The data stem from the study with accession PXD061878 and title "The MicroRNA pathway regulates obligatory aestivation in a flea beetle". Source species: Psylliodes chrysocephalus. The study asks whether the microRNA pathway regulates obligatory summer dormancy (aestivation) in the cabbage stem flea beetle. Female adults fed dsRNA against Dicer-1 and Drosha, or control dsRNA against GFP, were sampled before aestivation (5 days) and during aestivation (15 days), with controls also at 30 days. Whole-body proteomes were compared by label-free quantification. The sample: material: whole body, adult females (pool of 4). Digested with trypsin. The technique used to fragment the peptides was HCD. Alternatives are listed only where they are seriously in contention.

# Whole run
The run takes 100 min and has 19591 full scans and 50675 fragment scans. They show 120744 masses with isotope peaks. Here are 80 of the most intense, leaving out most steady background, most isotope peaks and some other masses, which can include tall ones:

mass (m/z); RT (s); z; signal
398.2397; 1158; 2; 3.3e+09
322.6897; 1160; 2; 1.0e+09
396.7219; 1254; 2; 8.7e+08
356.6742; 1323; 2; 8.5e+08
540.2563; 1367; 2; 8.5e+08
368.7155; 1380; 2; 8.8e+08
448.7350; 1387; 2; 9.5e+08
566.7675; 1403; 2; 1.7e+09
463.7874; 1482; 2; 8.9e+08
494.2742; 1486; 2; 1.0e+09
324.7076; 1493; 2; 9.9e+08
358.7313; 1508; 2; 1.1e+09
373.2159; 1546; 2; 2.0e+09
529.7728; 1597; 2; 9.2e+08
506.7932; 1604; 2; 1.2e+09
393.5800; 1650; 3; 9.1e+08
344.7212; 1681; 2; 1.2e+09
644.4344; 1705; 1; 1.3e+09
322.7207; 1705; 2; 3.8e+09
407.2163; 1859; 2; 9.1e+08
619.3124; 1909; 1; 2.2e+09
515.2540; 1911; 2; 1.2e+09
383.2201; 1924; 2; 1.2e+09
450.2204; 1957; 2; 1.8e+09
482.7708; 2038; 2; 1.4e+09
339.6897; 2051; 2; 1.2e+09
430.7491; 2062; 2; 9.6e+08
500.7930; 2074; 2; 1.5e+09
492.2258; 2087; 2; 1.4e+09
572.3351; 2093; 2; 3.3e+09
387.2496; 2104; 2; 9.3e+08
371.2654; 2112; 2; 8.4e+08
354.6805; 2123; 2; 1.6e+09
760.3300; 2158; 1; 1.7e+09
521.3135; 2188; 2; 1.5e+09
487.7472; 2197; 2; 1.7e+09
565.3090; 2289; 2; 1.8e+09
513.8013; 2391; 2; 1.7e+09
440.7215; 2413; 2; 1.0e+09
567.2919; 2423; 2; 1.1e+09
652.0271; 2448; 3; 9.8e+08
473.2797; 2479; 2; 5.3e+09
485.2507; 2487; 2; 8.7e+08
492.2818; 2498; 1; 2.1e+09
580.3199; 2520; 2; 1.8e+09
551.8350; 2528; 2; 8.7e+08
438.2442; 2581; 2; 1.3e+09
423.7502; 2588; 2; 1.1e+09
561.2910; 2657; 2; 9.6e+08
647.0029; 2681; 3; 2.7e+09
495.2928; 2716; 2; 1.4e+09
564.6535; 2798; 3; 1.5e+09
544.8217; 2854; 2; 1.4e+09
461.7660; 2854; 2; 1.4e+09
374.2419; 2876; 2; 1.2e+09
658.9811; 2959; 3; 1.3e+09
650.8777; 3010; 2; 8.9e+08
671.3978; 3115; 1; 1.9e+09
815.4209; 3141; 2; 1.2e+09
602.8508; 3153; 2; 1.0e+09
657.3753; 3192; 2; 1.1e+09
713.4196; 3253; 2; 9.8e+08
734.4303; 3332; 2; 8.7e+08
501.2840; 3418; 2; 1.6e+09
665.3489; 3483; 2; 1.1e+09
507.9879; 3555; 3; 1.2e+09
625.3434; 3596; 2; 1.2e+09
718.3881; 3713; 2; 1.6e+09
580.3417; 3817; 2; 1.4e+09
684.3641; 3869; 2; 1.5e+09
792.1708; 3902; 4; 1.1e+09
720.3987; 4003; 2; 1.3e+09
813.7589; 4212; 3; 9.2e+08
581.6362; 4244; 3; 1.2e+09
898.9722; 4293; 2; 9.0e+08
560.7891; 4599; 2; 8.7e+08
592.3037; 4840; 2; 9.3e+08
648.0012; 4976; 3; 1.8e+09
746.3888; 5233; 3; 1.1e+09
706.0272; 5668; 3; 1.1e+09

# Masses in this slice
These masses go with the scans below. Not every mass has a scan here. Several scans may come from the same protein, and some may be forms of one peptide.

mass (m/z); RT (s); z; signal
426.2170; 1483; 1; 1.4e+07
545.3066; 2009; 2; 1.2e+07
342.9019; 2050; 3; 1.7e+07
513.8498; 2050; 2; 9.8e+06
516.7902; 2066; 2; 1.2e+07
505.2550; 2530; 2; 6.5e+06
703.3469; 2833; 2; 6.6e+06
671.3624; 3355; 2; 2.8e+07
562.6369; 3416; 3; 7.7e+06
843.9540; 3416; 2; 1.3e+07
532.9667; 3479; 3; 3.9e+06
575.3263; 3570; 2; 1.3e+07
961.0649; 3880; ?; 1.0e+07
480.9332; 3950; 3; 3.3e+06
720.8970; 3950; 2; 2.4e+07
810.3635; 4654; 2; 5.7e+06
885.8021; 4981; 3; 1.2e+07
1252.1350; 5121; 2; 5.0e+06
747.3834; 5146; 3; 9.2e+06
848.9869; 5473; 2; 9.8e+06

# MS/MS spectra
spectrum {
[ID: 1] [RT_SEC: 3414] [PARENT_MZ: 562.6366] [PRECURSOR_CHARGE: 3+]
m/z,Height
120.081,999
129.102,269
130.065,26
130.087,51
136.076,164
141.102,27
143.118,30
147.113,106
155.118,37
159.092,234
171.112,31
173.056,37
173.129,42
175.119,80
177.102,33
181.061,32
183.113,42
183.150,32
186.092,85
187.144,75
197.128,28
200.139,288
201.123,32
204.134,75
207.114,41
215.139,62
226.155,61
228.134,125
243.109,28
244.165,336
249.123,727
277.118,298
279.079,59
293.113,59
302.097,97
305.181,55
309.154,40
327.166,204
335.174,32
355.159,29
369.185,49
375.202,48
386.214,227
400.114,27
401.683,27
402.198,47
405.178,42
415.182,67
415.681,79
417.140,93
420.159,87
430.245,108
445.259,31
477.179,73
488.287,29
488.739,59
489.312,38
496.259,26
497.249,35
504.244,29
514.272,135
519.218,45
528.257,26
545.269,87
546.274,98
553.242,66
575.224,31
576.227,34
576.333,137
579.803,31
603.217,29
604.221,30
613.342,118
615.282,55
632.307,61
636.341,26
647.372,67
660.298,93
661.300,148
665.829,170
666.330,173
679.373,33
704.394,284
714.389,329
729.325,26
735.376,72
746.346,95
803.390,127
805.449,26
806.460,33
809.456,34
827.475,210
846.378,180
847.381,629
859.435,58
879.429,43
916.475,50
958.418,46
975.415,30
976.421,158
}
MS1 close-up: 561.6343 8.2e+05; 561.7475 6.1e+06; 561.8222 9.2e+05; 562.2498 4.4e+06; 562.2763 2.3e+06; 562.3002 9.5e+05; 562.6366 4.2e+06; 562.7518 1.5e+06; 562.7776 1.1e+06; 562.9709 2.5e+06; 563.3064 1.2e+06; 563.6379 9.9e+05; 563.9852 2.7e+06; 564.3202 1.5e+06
Peak annotations: [(175.12, "y1"), (386.21, "y3"), (514.27, "y4"), (613.34, "y5"), (714.39, "y6"), (827.48, "y7"), (228.13, "b2"), (375.20, "b3"), (504.24, "b4"), (632.31, "b5"), (746.35, "b6"), (859.44, "b7"), (369.19, "y3-NH3"), (496.26, "y4-H2O"), (497.25, "y4-NH3"), (809.46, "y7-H2O"), (615.28, "b5-NH3"), (729.33, "b6-NH3"), (200.14, "a2"), (405.18, "internal FEQ"), (519.22, "internal FEQN"), (120.08, "imm. F")]
Suggested sequence: NIFEQNILTVQPNR (confident)
Further peaks fit a co-eluting peptide: FEWDDWPK (2+), giving y1 147.11, y2 244.17, b2 277.12, y3 430.25, y4 545.27, y5 660.30, y6 846.38, y7 975.42

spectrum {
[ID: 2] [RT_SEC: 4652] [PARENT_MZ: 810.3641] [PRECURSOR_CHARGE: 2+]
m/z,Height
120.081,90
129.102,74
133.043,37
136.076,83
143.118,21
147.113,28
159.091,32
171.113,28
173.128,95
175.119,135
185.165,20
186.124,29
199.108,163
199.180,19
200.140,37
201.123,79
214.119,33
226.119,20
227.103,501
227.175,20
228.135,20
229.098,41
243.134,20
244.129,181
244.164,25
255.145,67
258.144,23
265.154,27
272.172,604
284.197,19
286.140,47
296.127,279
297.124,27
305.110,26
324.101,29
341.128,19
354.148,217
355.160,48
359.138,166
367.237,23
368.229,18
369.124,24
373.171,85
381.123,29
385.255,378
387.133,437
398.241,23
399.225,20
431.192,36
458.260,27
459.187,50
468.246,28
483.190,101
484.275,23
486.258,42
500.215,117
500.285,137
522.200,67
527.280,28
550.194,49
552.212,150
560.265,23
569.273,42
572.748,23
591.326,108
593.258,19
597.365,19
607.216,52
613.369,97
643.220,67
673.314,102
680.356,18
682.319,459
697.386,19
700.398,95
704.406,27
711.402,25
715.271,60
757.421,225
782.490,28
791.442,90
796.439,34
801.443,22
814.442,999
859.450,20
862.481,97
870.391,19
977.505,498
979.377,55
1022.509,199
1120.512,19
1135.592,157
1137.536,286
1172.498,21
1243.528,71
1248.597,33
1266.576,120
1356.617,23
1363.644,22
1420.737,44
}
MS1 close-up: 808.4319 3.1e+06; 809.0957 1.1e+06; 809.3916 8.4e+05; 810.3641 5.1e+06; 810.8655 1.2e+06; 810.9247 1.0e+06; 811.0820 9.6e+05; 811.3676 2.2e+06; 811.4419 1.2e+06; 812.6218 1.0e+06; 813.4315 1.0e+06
Peak annotations: [(175.12, "y1"), (272.17, "y2"), (385.26, "y3"), (500.29, "y4"), (613.37, "y5"), (700.40, "y6"), (757.42, "y7"), (814.44, "y8"), (977.51, "y9"), (1137.54, "y10"), (569.27, "y10 2+"), (1266.58, "y11"), (682.32, "y12 2+"), (354.15, "b3"), (483.19, "b4"), (643.22, "b5"), (255.15, "y2-NH3"), (368.23, "y3-NH3"), (796.44, "y8-H2O"), (1120.51, "y10-NH3"), (560.27, "y10-H2O 2+"), (673.31, "y12-H2O 2+"), (229.10, "a2"), (173.13, "internal SL-CO"), (199.11, "internal PE-CO"), (201.12, "internal SL"), (227.10, "internal PE"), (258.14, "internal GSL"), (324.10, "internal C(+57.02)Y"), (369.12, "internal PEC(+57.02)-H2O"), (373.17, "internal GSLD"), (381.12, "internal C(+57.02)YG"), (387.13, "internal PEC(+57.02)"), (500.22, "internal LPEC(+57.02)"), (550.19, "internal PEC(+57.02)Y"), (607.22, "internal PEC(+57.02)YG"), (133.04, "imm. C(cam)"), (136.08, "imm. Y")]
Suggested sequence: C(+39.99)LPEC(+57.02)YGGSLDLPR (likely)

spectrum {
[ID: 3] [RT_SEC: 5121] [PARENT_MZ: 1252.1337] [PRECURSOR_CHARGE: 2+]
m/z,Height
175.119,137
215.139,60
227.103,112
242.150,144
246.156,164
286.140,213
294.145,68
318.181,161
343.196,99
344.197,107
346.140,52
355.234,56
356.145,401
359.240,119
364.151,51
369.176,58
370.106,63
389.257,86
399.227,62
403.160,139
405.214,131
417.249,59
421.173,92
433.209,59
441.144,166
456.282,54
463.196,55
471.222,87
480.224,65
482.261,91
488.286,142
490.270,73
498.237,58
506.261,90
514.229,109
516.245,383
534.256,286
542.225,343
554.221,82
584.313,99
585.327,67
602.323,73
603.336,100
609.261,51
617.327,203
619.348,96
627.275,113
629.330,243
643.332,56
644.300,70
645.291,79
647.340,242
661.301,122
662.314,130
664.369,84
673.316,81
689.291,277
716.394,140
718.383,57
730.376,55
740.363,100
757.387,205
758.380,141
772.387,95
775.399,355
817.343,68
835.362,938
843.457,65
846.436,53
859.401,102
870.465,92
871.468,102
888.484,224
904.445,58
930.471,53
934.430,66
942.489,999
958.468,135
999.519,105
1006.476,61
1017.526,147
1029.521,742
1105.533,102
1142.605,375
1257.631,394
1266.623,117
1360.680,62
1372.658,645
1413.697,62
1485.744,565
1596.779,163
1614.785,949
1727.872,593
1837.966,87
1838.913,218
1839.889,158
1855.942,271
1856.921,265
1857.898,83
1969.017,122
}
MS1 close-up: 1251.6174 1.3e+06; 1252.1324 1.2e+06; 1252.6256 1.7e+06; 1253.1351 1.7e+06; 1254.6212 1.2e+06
Peak annotations: [(175.12, "y1"), (246.16, "y2"), (359.24, "y3"), (488.29, "y4"), (617.33, "y5"), (716.39, "y6"), (942.49, "y8"), (1029.52, "y9"), (1142.61, "y10"), (1257.63, "y11"), (1372.66, "y12"), (1485.74, "y13"), (1614.79, "y14"), (1727.87, "y15"), (1855.94, "y16"), (1969.02, "y17"), (286.14, "b3"), (433.21, "b4"), (534.26, "b5"), (647.34, "b6"), (775.40, "b7"), (888.48, "b8"), (1017.53, "b9"), (1596.78, "y14-H2O"), (1838.91, "y16-NH3"), (516.25, "b5-H2O"), (757.39, "b7-H2O"), (870.47, "b8-H2O"), (999.52, "b9-H2O"), (405.21, "a4"), (506.26, "a5"), (619.35, "a6"), (215.14, "internal TL"), (227.10, "internal PE"), (242.15, "internal LQ"), (343.20, "internal TLQ"), (346.14, "internal DFT-H2O"), (355.23, "internal LQI"), (364.15, "internal DFT"), (421.17, "internal GDFT"), (456.28, "internal TLQI"), (871.47, "b8-H2O M+1")]
Suggested sequence: LGDFTLQIELDDLSPEVEEIAR isolated at M+1 (confident)

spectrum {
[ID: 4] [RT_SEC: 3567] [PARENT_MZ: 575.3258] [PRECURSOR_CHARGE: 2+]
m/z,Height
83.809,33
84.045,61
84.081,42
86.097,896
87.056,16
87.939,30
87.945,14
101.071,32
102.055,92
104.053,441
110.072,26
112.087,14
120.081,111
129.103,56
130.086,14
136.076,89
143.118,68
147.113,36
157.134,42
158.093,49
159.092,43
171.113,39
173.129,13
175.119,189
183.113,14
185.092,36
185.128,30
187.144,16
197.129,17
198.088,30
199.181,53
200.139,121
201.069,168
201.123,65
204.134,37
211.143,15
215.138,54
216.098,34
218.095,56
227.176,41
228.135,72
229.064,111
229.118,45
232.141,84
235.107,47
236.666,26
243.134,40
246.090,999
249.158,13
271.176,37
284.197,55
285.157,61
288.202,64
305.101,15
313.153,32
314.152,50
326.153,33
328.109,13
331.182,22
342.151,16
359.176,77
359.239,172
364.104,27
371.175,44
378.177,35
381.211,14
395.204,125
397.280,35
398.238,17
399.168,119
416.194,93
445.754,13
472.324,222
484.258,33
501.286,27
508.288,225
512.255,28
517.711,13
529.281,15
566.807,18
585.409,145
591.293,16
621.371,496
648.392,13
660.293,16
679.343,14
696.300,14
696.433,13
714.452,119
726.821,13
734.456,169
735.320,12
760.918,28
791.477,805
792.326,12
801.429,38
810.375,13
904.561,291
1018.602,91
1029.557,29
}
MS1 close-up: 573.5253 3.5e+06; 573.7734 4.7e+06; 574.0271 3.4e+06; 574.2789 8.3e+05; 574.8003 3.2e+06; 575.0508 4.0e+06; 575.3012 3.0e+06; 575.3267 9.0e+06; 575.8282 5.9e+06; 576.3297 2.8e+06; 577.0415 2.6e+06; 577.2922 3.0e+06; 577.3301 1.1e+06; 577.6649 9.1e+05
Peak annotations: [(175.12, "y1"), (232.14, "y2"), (395.20, "y3"), (508.29, "y4"), (621.37, "y5"), (734.46, "y6"), (791.48, "y7"), (904.56, "y8"), (1018.60, "y9"), (246.09, "b2"), (359.18, "b3"), (416.19, "b4"), (529.28, "b5"), (158.09, "y1-NH3"), (378.18, "y3-NH3"), (229.06, "b2-NH3"), (342.15, "b3-NH3"), (399.17, "b4-NH3"), (512.26, "b5-NH3"), (218.10, "a2"), (331.18, "a3"), (501.29, "a5"), (566.81, "precursor-NH3 2+"), (143.12, "internal IG-CO"), (171.11, "internal IG"), (199.18, "internal II-CO"), (200.14, "internal NI-CO"), (227.18, "internal II"), (228.14, "internal NI"), (284.20, "internal IGI"), (285.16, "internal NIG"), (397.28, "internal IGII"), (398.24, "internal NIGI"), (86.10, "imm. L/I"), (87.06, "imm. N"), (104.05, "imm. M"), (112.09, "imm. R-NH3"), (136.08, "imm. Y")]
Suggested sequence: MNIGIILYGR (confident)

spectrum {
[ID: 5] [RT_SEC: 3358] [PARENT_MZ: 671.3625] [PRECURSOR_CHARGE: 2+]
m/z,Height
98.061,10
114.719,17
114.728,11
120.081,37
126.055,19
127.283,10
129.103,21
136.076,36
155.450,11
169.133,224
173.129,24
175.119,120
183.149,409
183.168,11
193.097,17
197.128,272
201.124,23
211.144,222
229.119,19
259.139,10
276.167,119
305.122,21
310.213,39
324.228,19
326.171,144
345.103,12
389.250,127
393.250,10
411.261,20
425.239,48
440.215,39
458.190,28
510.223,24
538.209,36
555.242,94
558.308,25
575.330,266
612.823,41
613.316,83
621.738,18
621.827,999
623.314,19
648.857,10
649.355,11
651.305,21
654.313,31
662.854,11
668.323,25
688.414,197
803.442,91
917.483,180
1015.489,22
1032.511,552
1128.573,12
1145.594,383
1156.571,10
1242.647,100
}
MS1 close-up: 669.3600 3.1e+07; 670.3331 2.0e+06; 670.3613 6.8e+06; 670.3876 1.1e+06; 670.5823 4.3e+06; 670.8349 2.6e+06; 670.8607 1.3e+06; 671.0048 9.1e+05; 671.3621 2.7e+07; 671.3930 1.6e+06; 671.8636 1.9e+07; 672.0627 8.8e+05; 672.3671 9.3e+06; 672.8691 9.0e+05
Peak annotations: [(175.12, "y1"), (276.17, "y2"), (389.25, "y3"), (575.33, "y4"), (688.41, "y5"), (803.44, "y6"), (917.48, "y7"), (1032.51, "y8"), (1145.59, "y9"), (1242.65, "y10"), (621.83, "y10 2+"), (197.13, "b2"), (310.21, "b3"), (425.24, "b4"), (654.31, "b6"), (259.14, "y2-NH3"), (558.31, "y4-NH3"), (1015.49, "y8-NH3"), (1128.57, "y9-NH3"), (612.82, "y10-H2O 2+"), (613.32, "y10-NH3 2+"), (169.13, "a2"), (662.85, "precursor-NH3 2+"), (183.15, "internal PL-CO"), (201.12, "internal LD-CO"), (211.14, "internal PL"), (229.12, "internal LD"), (326.17, "internal PLD"), (345.10, "internal DND"), (440.22, "internal PLDN"), (458.19, "internal LDND"), (555.24, "internal PLDND"), (668.32, "internal PLDNDI")]
Suggested sequence: VPLDNDIWLTR (confident)

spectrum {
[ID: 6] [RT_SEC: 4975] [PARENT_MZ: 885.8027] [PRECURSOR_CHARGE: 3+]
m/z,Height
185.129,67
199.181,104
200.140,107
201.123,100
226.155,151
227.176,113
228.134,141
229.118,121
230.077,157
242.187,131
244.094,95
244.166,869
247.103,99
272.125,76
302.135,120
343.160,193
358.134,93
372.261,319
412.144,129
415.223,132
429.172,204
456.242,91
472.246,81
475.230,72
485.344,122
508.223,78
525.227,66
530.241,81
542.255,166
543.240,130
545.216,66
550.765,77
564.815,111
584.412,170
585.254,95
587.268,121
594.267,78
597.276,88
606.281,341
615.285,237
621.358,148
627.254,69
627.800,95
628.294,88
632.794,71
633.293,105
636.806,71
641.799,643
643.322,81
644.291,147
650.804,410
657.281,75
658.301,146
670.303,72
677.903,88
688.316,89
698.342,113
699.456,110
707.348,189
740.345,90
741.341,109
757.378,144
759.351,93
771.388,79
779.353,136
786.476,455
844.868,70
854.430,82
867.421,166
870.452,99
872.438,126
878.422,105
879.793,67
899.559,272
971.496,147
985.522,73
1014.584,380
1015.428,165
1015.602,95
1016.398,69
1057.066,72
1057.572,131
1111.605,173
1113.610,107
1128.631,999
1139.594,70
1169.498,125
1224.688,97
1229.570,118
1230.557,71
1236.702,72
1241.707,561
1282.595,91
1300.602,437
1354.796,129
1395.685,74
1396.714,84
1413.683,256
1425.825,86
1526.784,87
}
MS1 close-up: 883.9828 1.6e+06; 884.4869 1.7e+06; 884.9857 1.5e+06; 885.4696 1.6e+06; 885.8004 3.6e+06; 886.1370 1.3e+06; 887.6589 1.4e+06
Peak annotations: [(244.17, "y2"), (372.26, "y3"), (485.34, "y4"), (584.41, "y5"), (786.48, "y7"), (899.56, "y8"), (1014.58, "y9"), (1128.63, "y10"), (564.82, "y10 2+"), (1241.71, "y11"), (621.36, "y11 2+"), (1354.80, "y12"), (677.90, "y12 2+"), (1425.83, "y13"), (1057.07, "y19 2+"), (1113.61, "y20 2+"), (230.08, "b3"), (358.13, "b4"), (429.17, "b5"), (542.26, "b6"), (657.28, "b7"), (1015.43, "b10"), (508.22, "b10 2+"), (1229.57, "b12"), (615.29, "b12 2+"), (1300.60, "b13"), (650.80, "b13 2+"), (1413.68, "b14"), (707.35, "b14 2+"), (1526.78, "b15"), (878.42, "b17 2+"), (226.16, "y2-H2O"), (1111.61, "y10-NH3"), (1224.69, "y11-NH3"), (412.14, "b5-NH3"), (525.23, "b6-NH3"), (606.28, "b12-H2O 2+"), (1282.60, "b13-H2O"), (641.80, "b13-H2O 2+"), (1395.69, "b14-H2O"), (698.34, "b14-H2O 2+"), (879.79, "precursor-NH3 3+"), (185.13, "internal AI"), (199.18, "internal LL-CO"), (200.14, "internal LN-CO"), (201.12, "internal LS"), (227.18, "internal LL"), (228.13, "internal LN"), (229.12, "internal ID"), (242.19, "internal LK"), (244.09, "internal DQ"), (302.14, "internal SDV"), (343.16, "internal LND"), (456.24, "internal LLND"), (1057.57, "y19 2+ M+1")]
Suggested sequence: GGDQAIDKDDLTALLNDLSDVLKPK isolated at M+1 (confident)

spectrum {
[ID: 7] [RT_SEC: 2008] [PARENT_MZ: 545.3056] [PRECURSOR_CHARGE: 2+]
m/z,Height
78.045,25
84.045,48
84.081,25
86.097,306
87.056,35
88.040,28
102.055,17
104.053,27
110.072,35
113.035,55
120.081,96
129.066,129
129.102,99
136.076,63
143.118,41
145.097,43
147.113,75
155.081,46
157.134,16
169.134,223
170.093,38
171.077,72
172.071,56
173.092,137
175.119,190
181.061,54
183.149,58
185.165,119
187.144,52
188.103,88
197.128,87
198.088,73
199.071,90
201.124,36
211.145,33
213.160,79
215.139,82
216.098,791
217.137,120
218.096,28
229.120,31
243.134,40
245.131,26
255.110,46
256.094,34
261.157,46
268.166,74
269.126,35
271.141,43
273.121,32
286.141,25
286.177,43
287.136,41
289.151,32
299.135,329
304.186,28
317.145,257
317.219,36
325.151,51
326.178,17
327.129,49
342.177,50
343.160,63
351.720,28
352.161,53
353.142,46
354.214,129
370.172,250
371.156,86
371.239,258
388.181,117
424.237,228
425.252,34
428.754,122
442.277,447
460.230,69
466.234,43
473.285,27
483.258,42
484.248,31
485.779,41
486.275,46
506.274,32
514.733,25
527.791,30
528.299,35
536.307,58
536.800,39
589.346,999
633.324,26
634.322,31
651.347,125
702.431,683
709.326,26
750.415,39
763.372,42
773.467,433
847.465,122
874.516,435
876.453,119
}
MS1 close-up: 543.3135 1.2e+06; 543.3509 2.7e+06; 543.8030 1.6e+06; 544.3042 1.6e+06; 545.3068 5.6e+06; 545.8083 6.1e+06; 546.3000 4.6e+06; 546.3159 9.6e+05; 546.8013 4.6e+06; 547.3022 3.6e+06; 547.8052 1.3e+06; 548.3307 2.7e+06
Peak annotations: [(175.12, "y1"), (371.24, "y3"), (442.28, "y4"), (589.35, "y5"), (702.43, "y6"), (351.72, "y6 2+"), (773.47, "y7"), (874.52, "y8"), (216.10, "b2"), (317.15, "b3"), (388.18, "b4"), (354.21, "y3-NH3"), (425.25, "y4-NH3"), (428.75, "y8-H2O 2+"), (485.78, "y9-H2O 2+"), (198.09, "b2-H2O"), (199.07, "b2-NH3"), (299.14, "b3-H2O"), (370.17, "b4-H2O"), (371.16, "b4-NH3"), (483.26, "b5-H2O"), (188.10, "a2"), (289.15, "a3"), (145.10, "internal TA-CO"), (155.08, "internal TA-H2O"), (169.13, "internal PV-CO"), (173.09, "internal TA"), (197.13, "internal PV"), (268.17, "internal APV"), (269.13, "internal NTA-H2O"), (286.18, "internal TAL"), (287.14, "internal NTA"), (86.10, "imm. L/I"), (87.06, "imm. N"), (120.08, "imm. F")]
Suggested sequence: TNTALFAPVR (confident)

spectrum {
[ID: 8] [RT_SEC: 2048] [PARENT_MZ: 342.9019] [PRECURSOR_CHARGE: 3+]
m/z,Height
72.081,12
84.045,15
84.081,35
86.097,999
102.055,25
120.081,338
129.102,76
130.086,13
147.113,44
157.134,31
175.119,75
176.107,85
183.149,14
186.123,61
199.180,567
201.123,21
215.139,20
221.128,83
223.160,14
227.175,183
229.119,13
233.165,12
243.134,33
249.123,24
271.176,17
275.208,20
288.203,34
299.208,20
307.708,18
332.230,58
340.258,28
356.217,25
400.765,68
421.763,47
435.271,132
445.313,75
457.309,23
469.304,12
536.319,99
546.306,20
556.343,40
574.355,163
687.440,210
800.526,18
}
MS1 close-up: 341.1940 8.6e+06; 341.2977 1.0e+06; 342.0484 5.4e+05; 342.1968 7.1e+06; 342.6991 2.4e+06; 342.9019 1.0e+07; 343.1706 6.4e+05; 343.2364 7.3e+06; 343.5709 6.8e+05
Peak annotations: [(147.11, "y1"), (275.21, "y2"), (332.23, "y3"), (445.31, "y4"), (223.16, "y4 2+"), (574.36, "y5"), (687.44, "y6"), (800.53, "y7"), (400.77, "y7 2+"), (457.31, "y8 2+"), (227.18, "b2"), (340.26, "b3"), (129.10, "y1-H2O"), (130.09, "y1-NH3"), (556.34, "y5-H2O"), (199.18, "a2"), (186.12, "internal GK"), (215.14, "internal IE-CO"), (243.13, "internal IE"), (299.21, "internal LGK"), (356.22, "internal IIE"), (469.30, "internal LIIE"), (84.05, "imm. E-H2O"), (84.08, "imm. K-NH3"), (86.10, "imm. L/I"), (102.06, "imm. E")]
Suggested sequence: ILIIELGKK (confident)

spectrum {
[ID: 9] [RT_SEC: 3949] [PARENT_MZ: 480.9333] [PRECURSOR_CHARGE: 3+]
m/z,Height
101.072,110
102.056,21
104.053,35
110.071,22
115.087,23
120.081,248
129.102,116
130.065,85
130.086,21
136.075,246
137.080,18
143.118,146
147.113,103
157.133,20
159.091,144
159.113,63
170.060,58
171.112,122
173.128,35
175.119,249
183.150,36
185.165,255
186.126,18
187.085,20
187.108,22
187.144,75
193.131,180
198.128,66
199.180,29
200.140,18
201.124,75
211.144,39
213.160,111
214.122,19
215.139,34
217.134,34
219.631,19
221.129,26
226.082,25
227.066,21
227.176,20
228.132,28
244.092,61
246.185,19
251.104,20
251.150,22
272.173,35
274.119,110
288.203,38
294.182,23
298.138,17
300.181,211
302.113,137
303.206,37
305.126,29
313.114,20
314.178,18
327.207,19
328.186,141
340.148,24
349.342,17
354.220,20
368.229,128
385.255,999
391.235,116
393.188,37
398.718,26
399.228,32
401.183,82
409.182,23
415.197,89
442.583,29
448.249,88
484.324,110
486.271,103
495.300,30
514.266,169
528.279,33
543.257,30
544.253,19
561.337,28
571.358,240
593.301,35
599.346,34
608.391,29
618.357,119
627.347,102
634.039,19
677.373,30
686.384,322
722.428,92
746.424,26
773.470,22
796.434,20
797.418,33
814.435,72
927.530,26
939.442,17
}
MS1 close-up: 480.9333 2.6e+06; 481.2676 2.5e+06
Peak annotations: [(175.12, "y1"), (288.20, "y2"), (385.26, "y3"), (193.13, "y3 2+"), (484.32, "y4"), (571.36, "y5"), (686.38, "y6"), (814.44, "y7"), (927.53, "y8"), (213.16, "b2"), (328.19, "b3"), (514.27, "b4"), (627.35, "b5"), (368.23, "y3-NH3"), (796.43, "y7-H2O"), (797.42, "y7-NH3"), (398.72, "y7-H2O 2+"), (185.17, "a2"), (486.27, "a4"), (159.11, "internal SV-CO"), (183.15, "internal PL-CO"), (187.11, "internal SV"), (211.14, "internal PL"), (244.09, "internal QD"), (274.12, "internal DW-CO"), (302.11, "internal DW"), (401.18, "internal VDW"), (415.20, "internal DWL"), (543.26, "internal DWLQ"), (101.07, "imm. Q"), (159.09, "imm. W")]
Suggested sequence: IVDWLQDSVPLR (confident)

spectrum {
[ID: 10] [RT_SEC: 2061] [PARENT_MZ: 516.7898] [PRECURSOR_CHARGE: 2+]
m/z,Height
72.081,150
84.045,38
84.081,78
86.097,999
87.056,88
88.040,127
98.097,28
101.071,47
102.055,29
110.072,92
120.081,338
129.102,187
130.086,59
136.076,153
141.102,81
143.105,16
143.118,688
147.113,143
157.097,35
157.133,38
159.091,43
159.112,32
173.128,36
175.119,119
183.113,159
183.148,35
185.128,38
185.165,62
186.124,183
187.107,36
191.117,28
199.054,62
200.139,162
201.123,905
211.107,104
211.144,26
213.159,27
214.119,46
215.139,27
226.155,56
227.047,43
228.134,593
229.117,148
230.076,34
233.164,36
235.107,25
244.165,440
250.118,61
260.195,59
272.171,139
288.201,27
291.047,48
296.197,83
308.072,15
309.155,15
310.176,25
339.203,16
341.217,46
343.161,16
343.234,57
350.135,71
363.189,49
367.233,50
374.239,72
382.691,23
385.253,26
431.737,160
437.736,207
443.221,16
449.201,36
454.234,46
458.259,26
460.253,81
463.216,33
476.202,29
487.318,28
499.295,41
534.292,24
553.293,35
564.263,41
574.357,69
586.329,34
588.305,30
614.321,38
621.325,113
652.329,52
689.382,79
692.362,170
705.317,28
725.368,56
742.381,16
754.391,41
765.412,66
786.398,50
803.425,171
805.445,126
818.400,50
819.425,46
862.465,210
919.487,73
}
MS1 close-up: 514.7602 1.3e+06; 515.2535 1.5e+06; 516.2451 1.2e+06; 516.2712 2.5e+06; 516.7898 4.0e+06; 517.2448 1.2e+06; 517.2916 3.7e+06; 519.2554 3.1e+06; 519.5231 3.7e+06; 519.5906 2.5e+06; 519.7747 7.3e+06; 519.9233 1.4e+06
Peak annotations: [(147.11, "y1"), (244.17, "y2"), (343.23, "y3"), (458.26, "y4"), (621.33, "y5"), (692.36, "y6"), (805.45, "y7"), (919.49, "y8"), (460.25, "y8 2+"), (228.13, "b2"), (341.22, "b3"), (129.10, "y1-H2O"), (130.09, "y1-NH3"), (226.16, "y2-H2O"), (211.11, "b2-NH3"), (200.14, "a2"), (350.14, "internal AYD"), (449.20, "internal AYDV"), (463.22, "internal IAYD"), (72.08, "imm. V"), (84.08, "imm. K-NH3"), (86.10, "imm. L/I"), (87.06, "imm. N"), (88.04, "imm. D"), (136.08, "imm. Y")]
Suggested sequence: INIAYDVPK (confident)
Further peaks fit a co-eluting peptide: DLNDSINLK (2+), giving b2 229.12, y2 260.20, b3 343.16, y3 374.24, y5 574.36, y6 689.38, y7 803.43

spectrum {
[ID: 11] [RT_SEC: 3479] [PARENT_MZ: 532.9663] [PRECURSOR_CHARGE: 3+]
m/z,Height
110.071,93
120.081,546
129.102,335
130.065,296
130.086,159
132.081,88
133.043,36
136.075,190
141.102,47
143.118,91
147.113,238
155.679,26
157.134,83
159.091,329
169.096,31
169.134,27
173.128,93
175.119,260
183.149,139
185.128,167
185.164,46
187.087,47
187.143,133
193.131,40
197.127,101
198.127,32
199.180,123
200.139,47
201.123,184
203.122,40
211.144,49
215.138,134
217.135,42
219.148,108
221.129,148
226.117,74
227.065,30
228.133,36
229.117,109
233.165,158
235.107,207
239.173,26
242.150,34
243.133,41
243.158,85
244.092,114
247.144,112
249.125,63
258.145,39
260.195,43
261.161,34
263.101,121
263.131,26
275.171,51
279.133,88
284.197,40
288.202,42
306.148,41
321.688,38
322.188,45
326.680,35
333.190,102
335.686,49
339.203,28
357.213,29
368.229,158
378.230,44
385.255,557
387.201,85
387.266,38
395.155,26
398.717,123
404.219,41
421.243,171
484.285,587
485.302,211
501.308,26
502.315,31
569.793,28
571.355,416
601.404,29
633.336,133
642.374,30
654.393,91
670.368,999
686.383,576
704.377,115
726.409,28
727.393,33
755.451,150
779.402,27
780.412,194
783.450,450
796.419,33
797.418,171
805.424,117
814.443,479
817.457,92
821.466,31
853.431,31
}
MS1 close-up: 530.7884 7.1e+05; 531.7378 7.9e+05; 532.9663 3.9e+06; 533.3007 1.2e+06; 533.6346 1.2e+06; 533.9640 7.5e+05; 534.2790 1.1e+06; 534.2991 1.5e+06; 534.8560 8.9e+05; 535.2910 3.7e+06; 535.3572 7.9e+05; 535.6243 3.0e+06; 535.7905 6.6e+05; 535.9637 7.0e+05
Compared with scan 9, the neutral mass is about 156.10 Da heavier. The peaks in common include that scan's y1, y2, y3, y3 2+, y5, y6 and y7. Shifted by that mass: that scan's b3 to 484.29 (b4 here), b4 to 670.37 (b5 here), b5 to 783.45 (b6 here).
Peak annotations: [(175.12, "y1"), (288.20, "y2"), (385.26, "y3"), (193.13, "y3 2+"), (571.36, "y5"), (686.38, "y6"), (814.44, "y7"), (484.29, "b4"), (670.37, "b5"), (335.69, "b5 2+"), (783.45, "b6"), (368.23, "y3-NH3"), (797.42, "y7-NH3"), (398.72, "y7-H2O 2+"), (326.68, "b5-H2O 2+"), (642.37, "a5"), (755.45, "a6"), (169.13, "internal VP-CO"), (183.15, "internal PL-CO"), (197.13, "internal VP"), (211.14, "internal PL"), (242.15, "internal LQ"), (244.09, "internal QD"), (159.09, "imm. W")]
Suggested sequence: RIVDWLQDSVPLR (confident)

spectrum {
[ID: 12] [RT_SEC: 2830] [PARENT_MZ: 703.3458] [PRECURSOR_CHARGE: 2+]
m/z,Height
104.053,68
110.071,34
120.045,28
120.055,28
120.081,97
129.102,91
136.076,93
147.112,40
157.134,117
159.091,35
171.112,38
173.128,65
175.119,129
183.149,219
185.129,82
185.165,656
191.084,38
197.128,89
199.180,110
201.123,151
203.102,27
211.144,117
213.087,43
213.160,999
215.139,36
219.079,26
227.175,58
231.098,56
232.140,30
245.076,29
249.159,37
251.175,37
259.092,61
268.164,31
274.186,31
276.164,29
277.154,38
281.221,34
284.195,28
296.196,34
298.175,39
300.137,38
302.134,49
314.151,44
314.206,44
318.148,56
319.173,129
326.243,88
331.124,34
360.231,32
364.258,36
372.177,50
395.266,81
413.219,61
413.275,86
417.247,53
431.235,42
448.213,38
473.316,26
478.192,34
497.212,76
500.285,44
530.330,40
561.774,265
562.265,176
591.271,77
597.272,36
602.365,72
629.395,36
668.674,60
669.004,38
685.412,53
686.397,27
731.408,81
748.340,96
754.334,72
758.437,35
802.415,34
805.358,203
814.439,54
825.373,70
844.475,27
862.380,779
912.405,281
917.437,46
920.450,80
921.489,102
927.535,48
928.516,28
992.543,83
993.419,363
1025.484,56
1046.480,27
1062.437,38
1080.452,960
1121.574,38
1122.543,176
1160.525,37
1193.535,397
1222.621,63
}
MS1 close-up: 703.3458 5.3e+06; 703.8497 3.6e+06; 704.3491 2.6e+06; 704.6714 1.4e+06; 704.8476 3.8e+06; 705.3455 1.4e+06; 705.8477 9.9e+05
Peak annotations: [(175.12, "y1"), (319.17, "y3"), (448.21, "y4"), (748.34, "y6"), (805.36, "y7"), (862.38, "y8"), (993.42, "y9"), (497.21, "y9 2+"), (1080.45, "y10"), (1193.54, "y11"), (597.27, "y11 2+"), (213.16, "b2"), (326.24, "b3"), (413.28, "b4"), (1062.44, "y10-H2O"), (395.27, "b4-H2O"), (185.17, "a2"), (173.13, "internal IS-CO"), (191.08, "internal SM-CO"), (199.18, "internal LI-CO"), (201.12, "internal IS"), (219.08, "internal SM"), (227.18, "internal LI"), (296.20, "internal LIS-H2O"), (314.21, "internal LIS"), (104.05, "imm. M"), (159.09, "imm. W")]
Suggested sequence: VLISMGGWNEGSR (confident)

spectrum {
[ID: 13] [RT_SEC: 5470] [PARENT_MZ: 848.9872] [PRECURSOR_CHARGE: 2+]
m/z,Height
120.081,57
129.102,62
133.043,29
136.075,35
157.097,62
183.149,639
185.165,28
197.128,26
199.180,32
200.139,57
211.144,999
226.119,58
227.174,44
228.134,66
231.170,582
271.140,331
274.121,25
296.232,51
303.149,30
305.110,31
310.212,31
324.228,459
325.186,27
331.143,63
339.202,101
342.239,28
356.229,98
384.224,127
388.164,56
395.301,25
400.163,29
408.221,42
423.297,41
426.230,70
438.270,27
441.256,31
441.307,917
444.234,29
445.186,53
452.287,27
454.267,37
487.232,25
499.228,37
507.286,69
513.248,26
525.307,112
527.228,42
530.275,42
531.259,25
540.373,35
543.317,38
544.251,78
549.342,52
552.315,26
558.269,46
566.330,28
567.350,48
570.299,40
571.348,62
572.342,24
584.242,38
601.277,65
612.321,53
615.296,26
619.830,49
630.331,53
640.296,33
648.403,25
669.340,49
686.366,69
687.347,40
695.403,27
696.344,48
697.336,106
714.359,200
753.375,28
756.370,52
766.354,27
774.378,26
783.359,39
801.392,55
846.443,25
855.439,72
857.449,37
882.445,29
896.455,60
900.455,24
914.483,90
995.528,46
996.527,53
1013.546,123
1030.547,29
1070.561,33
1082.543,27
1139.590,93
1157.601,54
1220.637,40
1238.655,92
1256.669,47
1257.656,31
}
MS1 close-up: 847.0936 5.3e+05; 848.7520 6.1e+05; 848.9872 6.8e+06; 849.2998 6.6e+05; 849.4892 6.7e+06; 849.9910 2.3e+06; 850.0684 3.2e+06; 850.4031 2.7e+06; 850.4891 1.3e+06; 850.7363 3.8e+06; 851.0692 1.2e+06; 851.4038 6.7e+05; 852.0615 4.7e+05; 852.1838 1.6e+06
Peak annotations: [(231.17, "y2"), (441.31, "y4"), (540.37, "y5"), (157.10, "b2"), (271.14, "b3"), (384.22, "b4"), (544.25, "b5"), (601.28, "b6"), (714.36, "b7"), (801.39, "b8"), (914.48, "b9"), (1013.55, "b10"), (1070.56, "b11"), (1157.60, "b12"), (1256.67, "b13"), (423.30, "y4-H2O"), (527.23, "b5-NH3"), (696.34, "b7-H2O"), (697.34, "b7-NH3"), (995.53, "b10-H2O"), (996.53, "b10-NH3"), (1139.59, "b12-H2O"), (1238.66, "b13-H2O"), (129.10, "a2"), (356.23, "a4"), (686.37, "a7"), (183.15, "internal PI-CO"), (197.13, "internal VP"), (199.18, "internal II-CO"), (200.14, "internal NI-CO"), (211.14, "internal PI"), (227.17, "internal II"), (228.13, "internal NI"), (274.12, "internal IC(+57.02)"), (310.21, "internal VPI"), (324.23, "internal PII"), (331.14, "internal IC(+57.02)G"), (388.16, "internal NIC(+57.02)"), (445.19, "internal NIC(+57.02)G"), (487.23, "internal VNIC(+57.02)"), (133.04, "imm. C(cam)")]
Suggested sequence: GVNIC(+57.02)GISLVGSVPIIV (confident)

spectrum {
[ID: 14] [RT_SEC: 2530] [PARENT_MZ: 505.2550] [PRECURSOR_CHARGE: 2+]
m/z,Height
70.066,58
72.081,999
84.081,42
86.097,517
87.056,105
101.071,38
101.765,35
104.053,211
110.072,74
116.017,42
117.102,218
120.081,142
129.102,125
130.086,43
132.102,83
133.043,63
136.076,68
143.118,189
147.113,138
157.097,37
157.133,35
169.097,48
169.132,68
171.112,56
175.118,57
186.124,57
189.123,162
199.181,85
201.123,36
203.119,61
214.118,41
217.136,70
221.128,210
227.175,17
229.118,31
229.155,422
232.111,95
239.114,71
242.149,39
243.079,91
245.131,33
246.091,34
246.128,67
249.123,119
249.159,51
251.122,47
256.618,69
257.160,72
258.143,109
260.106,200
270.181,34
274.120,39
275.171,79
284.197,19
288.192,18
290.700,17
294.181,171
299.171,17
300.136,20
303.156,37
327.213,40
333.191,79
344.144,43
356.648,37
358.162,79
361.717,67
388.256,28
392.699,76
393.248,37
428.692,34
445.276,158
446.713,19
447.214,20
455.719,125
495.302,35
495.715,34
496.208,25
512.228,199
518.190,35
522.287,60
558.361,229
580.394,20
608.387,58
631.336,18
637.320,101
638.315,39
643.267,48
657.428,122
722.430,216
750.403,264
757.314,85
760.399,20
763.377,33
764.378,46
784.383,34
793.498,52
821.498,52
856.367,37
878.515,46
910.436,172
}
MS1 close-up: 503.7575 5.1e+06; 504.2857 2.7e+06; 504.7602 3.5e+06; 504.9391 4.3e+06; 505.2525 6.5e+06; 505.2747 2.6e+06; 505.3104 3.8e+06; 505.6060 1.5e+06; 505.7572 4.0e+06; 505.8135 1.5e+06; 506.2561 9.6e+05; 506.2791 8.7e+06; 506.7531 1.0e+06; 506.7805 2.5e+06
Peak annotations: [(147.11, "y1"), (294.18, "y2"), (393.25, "y3"), (522.29, "y4"), (637.32, "y5"), (750.40, "y6"), (910.44, "y7"), (455.72, "y7 2+"), (260.11, "b2"), (129.10, "y1-H2O"), (130.09, "y1-NH3"), (446.71, "y7-H2O 2+"), (447.21, "y7-NH3 2+"), (232.11, "a2"), (344.14, "internal DEV"), (358.16, "internal LDE"), (518.19, "internal C(+57.02)LDE"), (72.08, "imm. V"), (84.08, "imm. K-NH3"), (86.10, "imm. L/I"), (120.08, "imm. F"), (133.04, "imm. C(cam)")]
Suggested sequence: VC(+57.02)LDEVFK (confident)

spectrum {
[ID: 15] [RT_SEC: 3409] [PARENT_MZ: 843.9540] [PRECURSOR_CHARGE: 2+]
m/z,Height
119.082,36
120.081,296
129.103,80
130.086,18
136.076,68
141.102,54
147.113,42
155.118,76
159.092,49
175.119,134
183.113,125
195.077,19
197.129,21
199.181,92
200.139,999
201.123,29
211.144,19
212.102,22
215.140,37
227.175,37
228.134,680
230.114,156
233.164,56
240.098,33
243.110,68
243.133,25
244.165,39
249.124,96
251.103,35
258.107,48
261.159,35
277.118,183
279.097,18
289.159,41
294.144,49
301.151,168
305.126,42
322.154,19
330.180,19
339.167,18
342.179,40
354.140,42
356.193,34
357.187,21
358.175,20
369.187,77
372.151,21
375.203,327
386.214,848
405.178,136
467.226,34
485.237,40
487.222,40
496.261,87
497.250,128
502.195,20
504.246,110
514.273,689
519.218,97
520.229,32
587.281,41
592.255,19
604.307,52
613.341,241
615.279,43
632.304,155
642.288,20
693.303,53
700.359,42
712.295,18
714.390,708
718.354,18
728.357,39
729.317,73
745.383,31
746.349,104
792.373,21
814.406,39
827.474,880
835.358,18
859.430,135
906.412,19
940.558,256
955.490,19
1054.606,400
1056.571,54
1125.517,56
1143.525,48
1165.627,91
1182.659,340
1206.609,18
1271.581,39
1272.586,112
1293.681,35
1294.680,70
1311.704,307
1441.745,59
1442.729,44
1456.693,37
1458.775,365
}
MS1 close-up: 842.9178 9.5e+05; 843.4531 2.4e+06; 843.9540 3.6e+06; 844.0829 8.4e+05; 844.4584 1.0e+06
Peak annotations: [(175.12, "y1"), (289.16, "y2"), (386.21, "y3"), (514.27, "y4"), (613.34, "y5"), (714.39, "y6"), (827.47, "y7"), (940.56, "y8"), (1054.61, "y9"), (1182.66, "y10"), (1311.70, "y11"), (1458.78, "y12"), (228.13, "b2"), (375.20, "b3"), (504.25, "b4"), (632.30, "b5"), (746.35, "b6"), (859.43, "b7"), (369.19, "y3-NH3"), (496.26, "y4-H2O"), (497.25, "y4-NH3"), (1165.63, "y10-NH3"), (1293.68, "y11-H2O"), (1294.68, "y11-NH3"), (1441.75, "y12-NH3"), (358.18, "b3-NH3"), (487.22, "b4-NH3"), (615.28, "b5-NH3"), (729.32, "b6-NH3"), (955.49, "b8-NH3"), (200.14, "a2"), (604.31, "a5"), (718.35, "a6"), (183.11, "internal TV-H2O"), (197.13, "internal LT-H2O"), (199.18, "internal IL-CO"), (201.12, "internal TV"), (212.10, "internal PN"), (215.14, "internal LT"), (227.18, "internal IL"), (230.11, "internal EQ-CO"), (233.16, "internal IF-CO"), (240.10, "internal EQ-H2O"), (243.11, "internal QN"), (249.12, "internal FE-CO"), (258.11, "internal EQ"), (261.16, "internal IF"), (277.12, "internal FE"), (354.14, "internal EQN-H2O"), (356.19, "internal QNI"), (372.15, "internal EQN"), (405.18, "internal FEQ"), (485.24, "internal EQNI"), (519.22, "internal FEQN"), (120.08, "imm. F")]
Suggested sequence: NIFEQNILTVQPNR isolated at M+1 (confident)

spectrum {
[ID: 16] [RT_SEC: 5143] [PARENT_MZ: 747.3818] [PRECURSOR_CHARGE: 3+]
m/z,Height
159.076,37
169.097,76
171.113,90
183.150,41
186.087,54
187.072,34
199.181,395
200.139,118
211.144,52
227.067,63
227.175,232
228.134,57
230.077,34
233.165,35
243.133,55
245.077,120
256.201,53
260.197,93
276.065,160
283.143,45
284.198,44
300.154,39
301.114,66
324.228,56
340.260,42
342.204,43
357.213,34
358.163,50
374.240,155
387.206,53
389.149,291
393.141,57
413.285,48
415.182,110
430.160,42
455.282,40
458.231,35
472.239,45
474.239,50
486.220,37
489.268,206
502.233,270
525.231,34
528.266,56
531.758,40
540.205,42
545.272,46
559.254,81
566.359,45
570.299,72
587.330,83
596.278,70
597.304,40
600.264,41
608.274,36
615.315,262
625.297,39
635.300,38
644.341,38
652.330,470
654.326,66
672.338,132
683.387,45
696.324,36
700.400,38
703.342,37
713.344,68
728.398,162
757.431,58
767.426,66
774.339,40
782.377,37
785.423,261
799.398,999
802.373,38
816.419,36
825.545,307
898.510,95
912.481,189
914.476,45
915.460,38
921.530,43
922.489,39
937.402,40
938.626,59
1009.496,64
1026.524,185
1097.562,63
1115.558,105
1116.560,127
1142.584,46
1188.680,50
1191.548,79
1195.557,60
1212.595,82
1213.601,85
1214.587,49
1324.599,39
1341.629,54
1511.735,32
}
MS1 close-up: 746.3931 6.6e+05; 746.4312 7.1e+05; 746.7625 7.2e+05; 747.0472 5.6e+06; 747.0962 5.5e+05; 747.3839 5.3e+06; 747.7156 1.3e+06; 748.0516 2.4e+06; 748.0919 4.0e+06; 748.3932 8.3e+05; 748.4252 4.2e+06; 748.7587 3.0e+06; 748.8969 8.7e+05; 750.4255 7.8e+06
Peak annotations: none made
Suggested sequence: no reliable match

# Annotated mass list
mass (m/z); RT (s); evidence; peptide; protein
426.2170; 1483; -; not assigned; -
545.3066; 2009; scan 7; TNTALFAPVR; Chitinase II/V-like catalytic domain-containing protein (A0A9P0GBD7)
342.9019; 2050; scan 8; ILIIELGKK; CRAL-TRIO domain-containing protein (A0A9P0CSR6)
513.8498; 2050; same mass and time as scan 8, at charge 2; ILIIELGKK; CRAL-TRIO domain-containing protein (A0A9P0CSR6)
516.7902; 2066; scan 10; INIAYDVPK; Chitinase II/V-like catalytic domain-containing protein (A0A9P0GBD7)
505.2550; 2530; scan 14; VC(+57.02)LDEVFK; CRAL-TRIO domain-containing protein (A0A9P0CSR6)
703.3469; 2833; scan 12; VLISMGGWNEGSR; Chitinase II/V-like catalytic domain-containing protein (A0A9P0GBD7)
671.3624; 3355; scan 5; VPLDNDIWLTR; CRAL-TRIO domain-containing protein (A0A9P0CSR6)
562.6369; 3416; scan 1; NIFEQNILTVQPNR; CRAL-TRIO domain-containing protein (A0A9P0CSR6)
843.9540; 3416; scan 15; NIFEQNILTVQPNR isolated at M+1; CRAL-TRIO domain-containing protein (A0A9P0CSR6)
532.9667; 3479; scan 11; RIVDWLQDSVPLR; CRAL-TRIO domain-containing protein (A0A9P0CSR6)
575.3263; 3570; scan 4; MNIGIILYGR; Chitinase II/V-like catalytic domain-containing protein (A0A9P0GBD7)
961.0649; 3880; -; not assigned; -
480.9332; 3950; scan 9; IVDWLQDSVPLR; CRAL-TRIO domain-containing protein (A0A9P0CSR6)
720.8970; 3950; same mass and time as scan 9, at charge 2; IVDWLQDSVPLR; CRAL-TRIO domain-containing protein (A0A9P0CSR6)
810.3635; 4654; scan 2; C(+39.99)LPEC(+57.02)YGGSLDLPR (uncertain); CRAL-TRIO domain-containing protein (A0A9P0CSR6), if the peptide is right
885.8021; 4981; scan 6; GGDQAIDKDDLTALLNDLSDVLKPK isolated at M+1; Chitinase II/V-like catalytic domain-containing protein (A0A9P0GBD7)
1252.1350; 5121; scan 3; LGDFTLQIELDDLSPEVEEIAR isolated at M+1; CRAL-TRIO domain-containing protein (A0A9P0CSR6)
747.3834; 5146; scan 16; not assigned; -
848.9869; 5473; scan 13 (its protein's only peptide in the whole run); GVNIC(+57.02)GISLVGSVPIIV; Uncharacterized protein (A0A9P0D5G2) (rests on one peptide)

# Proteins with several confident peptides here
- Scans 1, 3, 5, 8, 9, 11, 14 and 15: 7 peptides of CRAL-TRIO domain-containing protein (PSYICH_LOCUS7329, A0A9P0CSR6). These scans cover residues 47-68, 97-107, 147-160, 167-175, 181-188 and 232-244 of its 338 residues. Scan 2 may belong here too.
- Scans 4, 6, 7, 10 and 12: 5 peptides of Chitinase II/V-like catalytic domain-containing protein (PSYICH_LOCUS5929, A0A9P0GBD7). These scans cover residues 101-113, 155-179, 194-202, 265-274 and 282-291 of its 392 residues.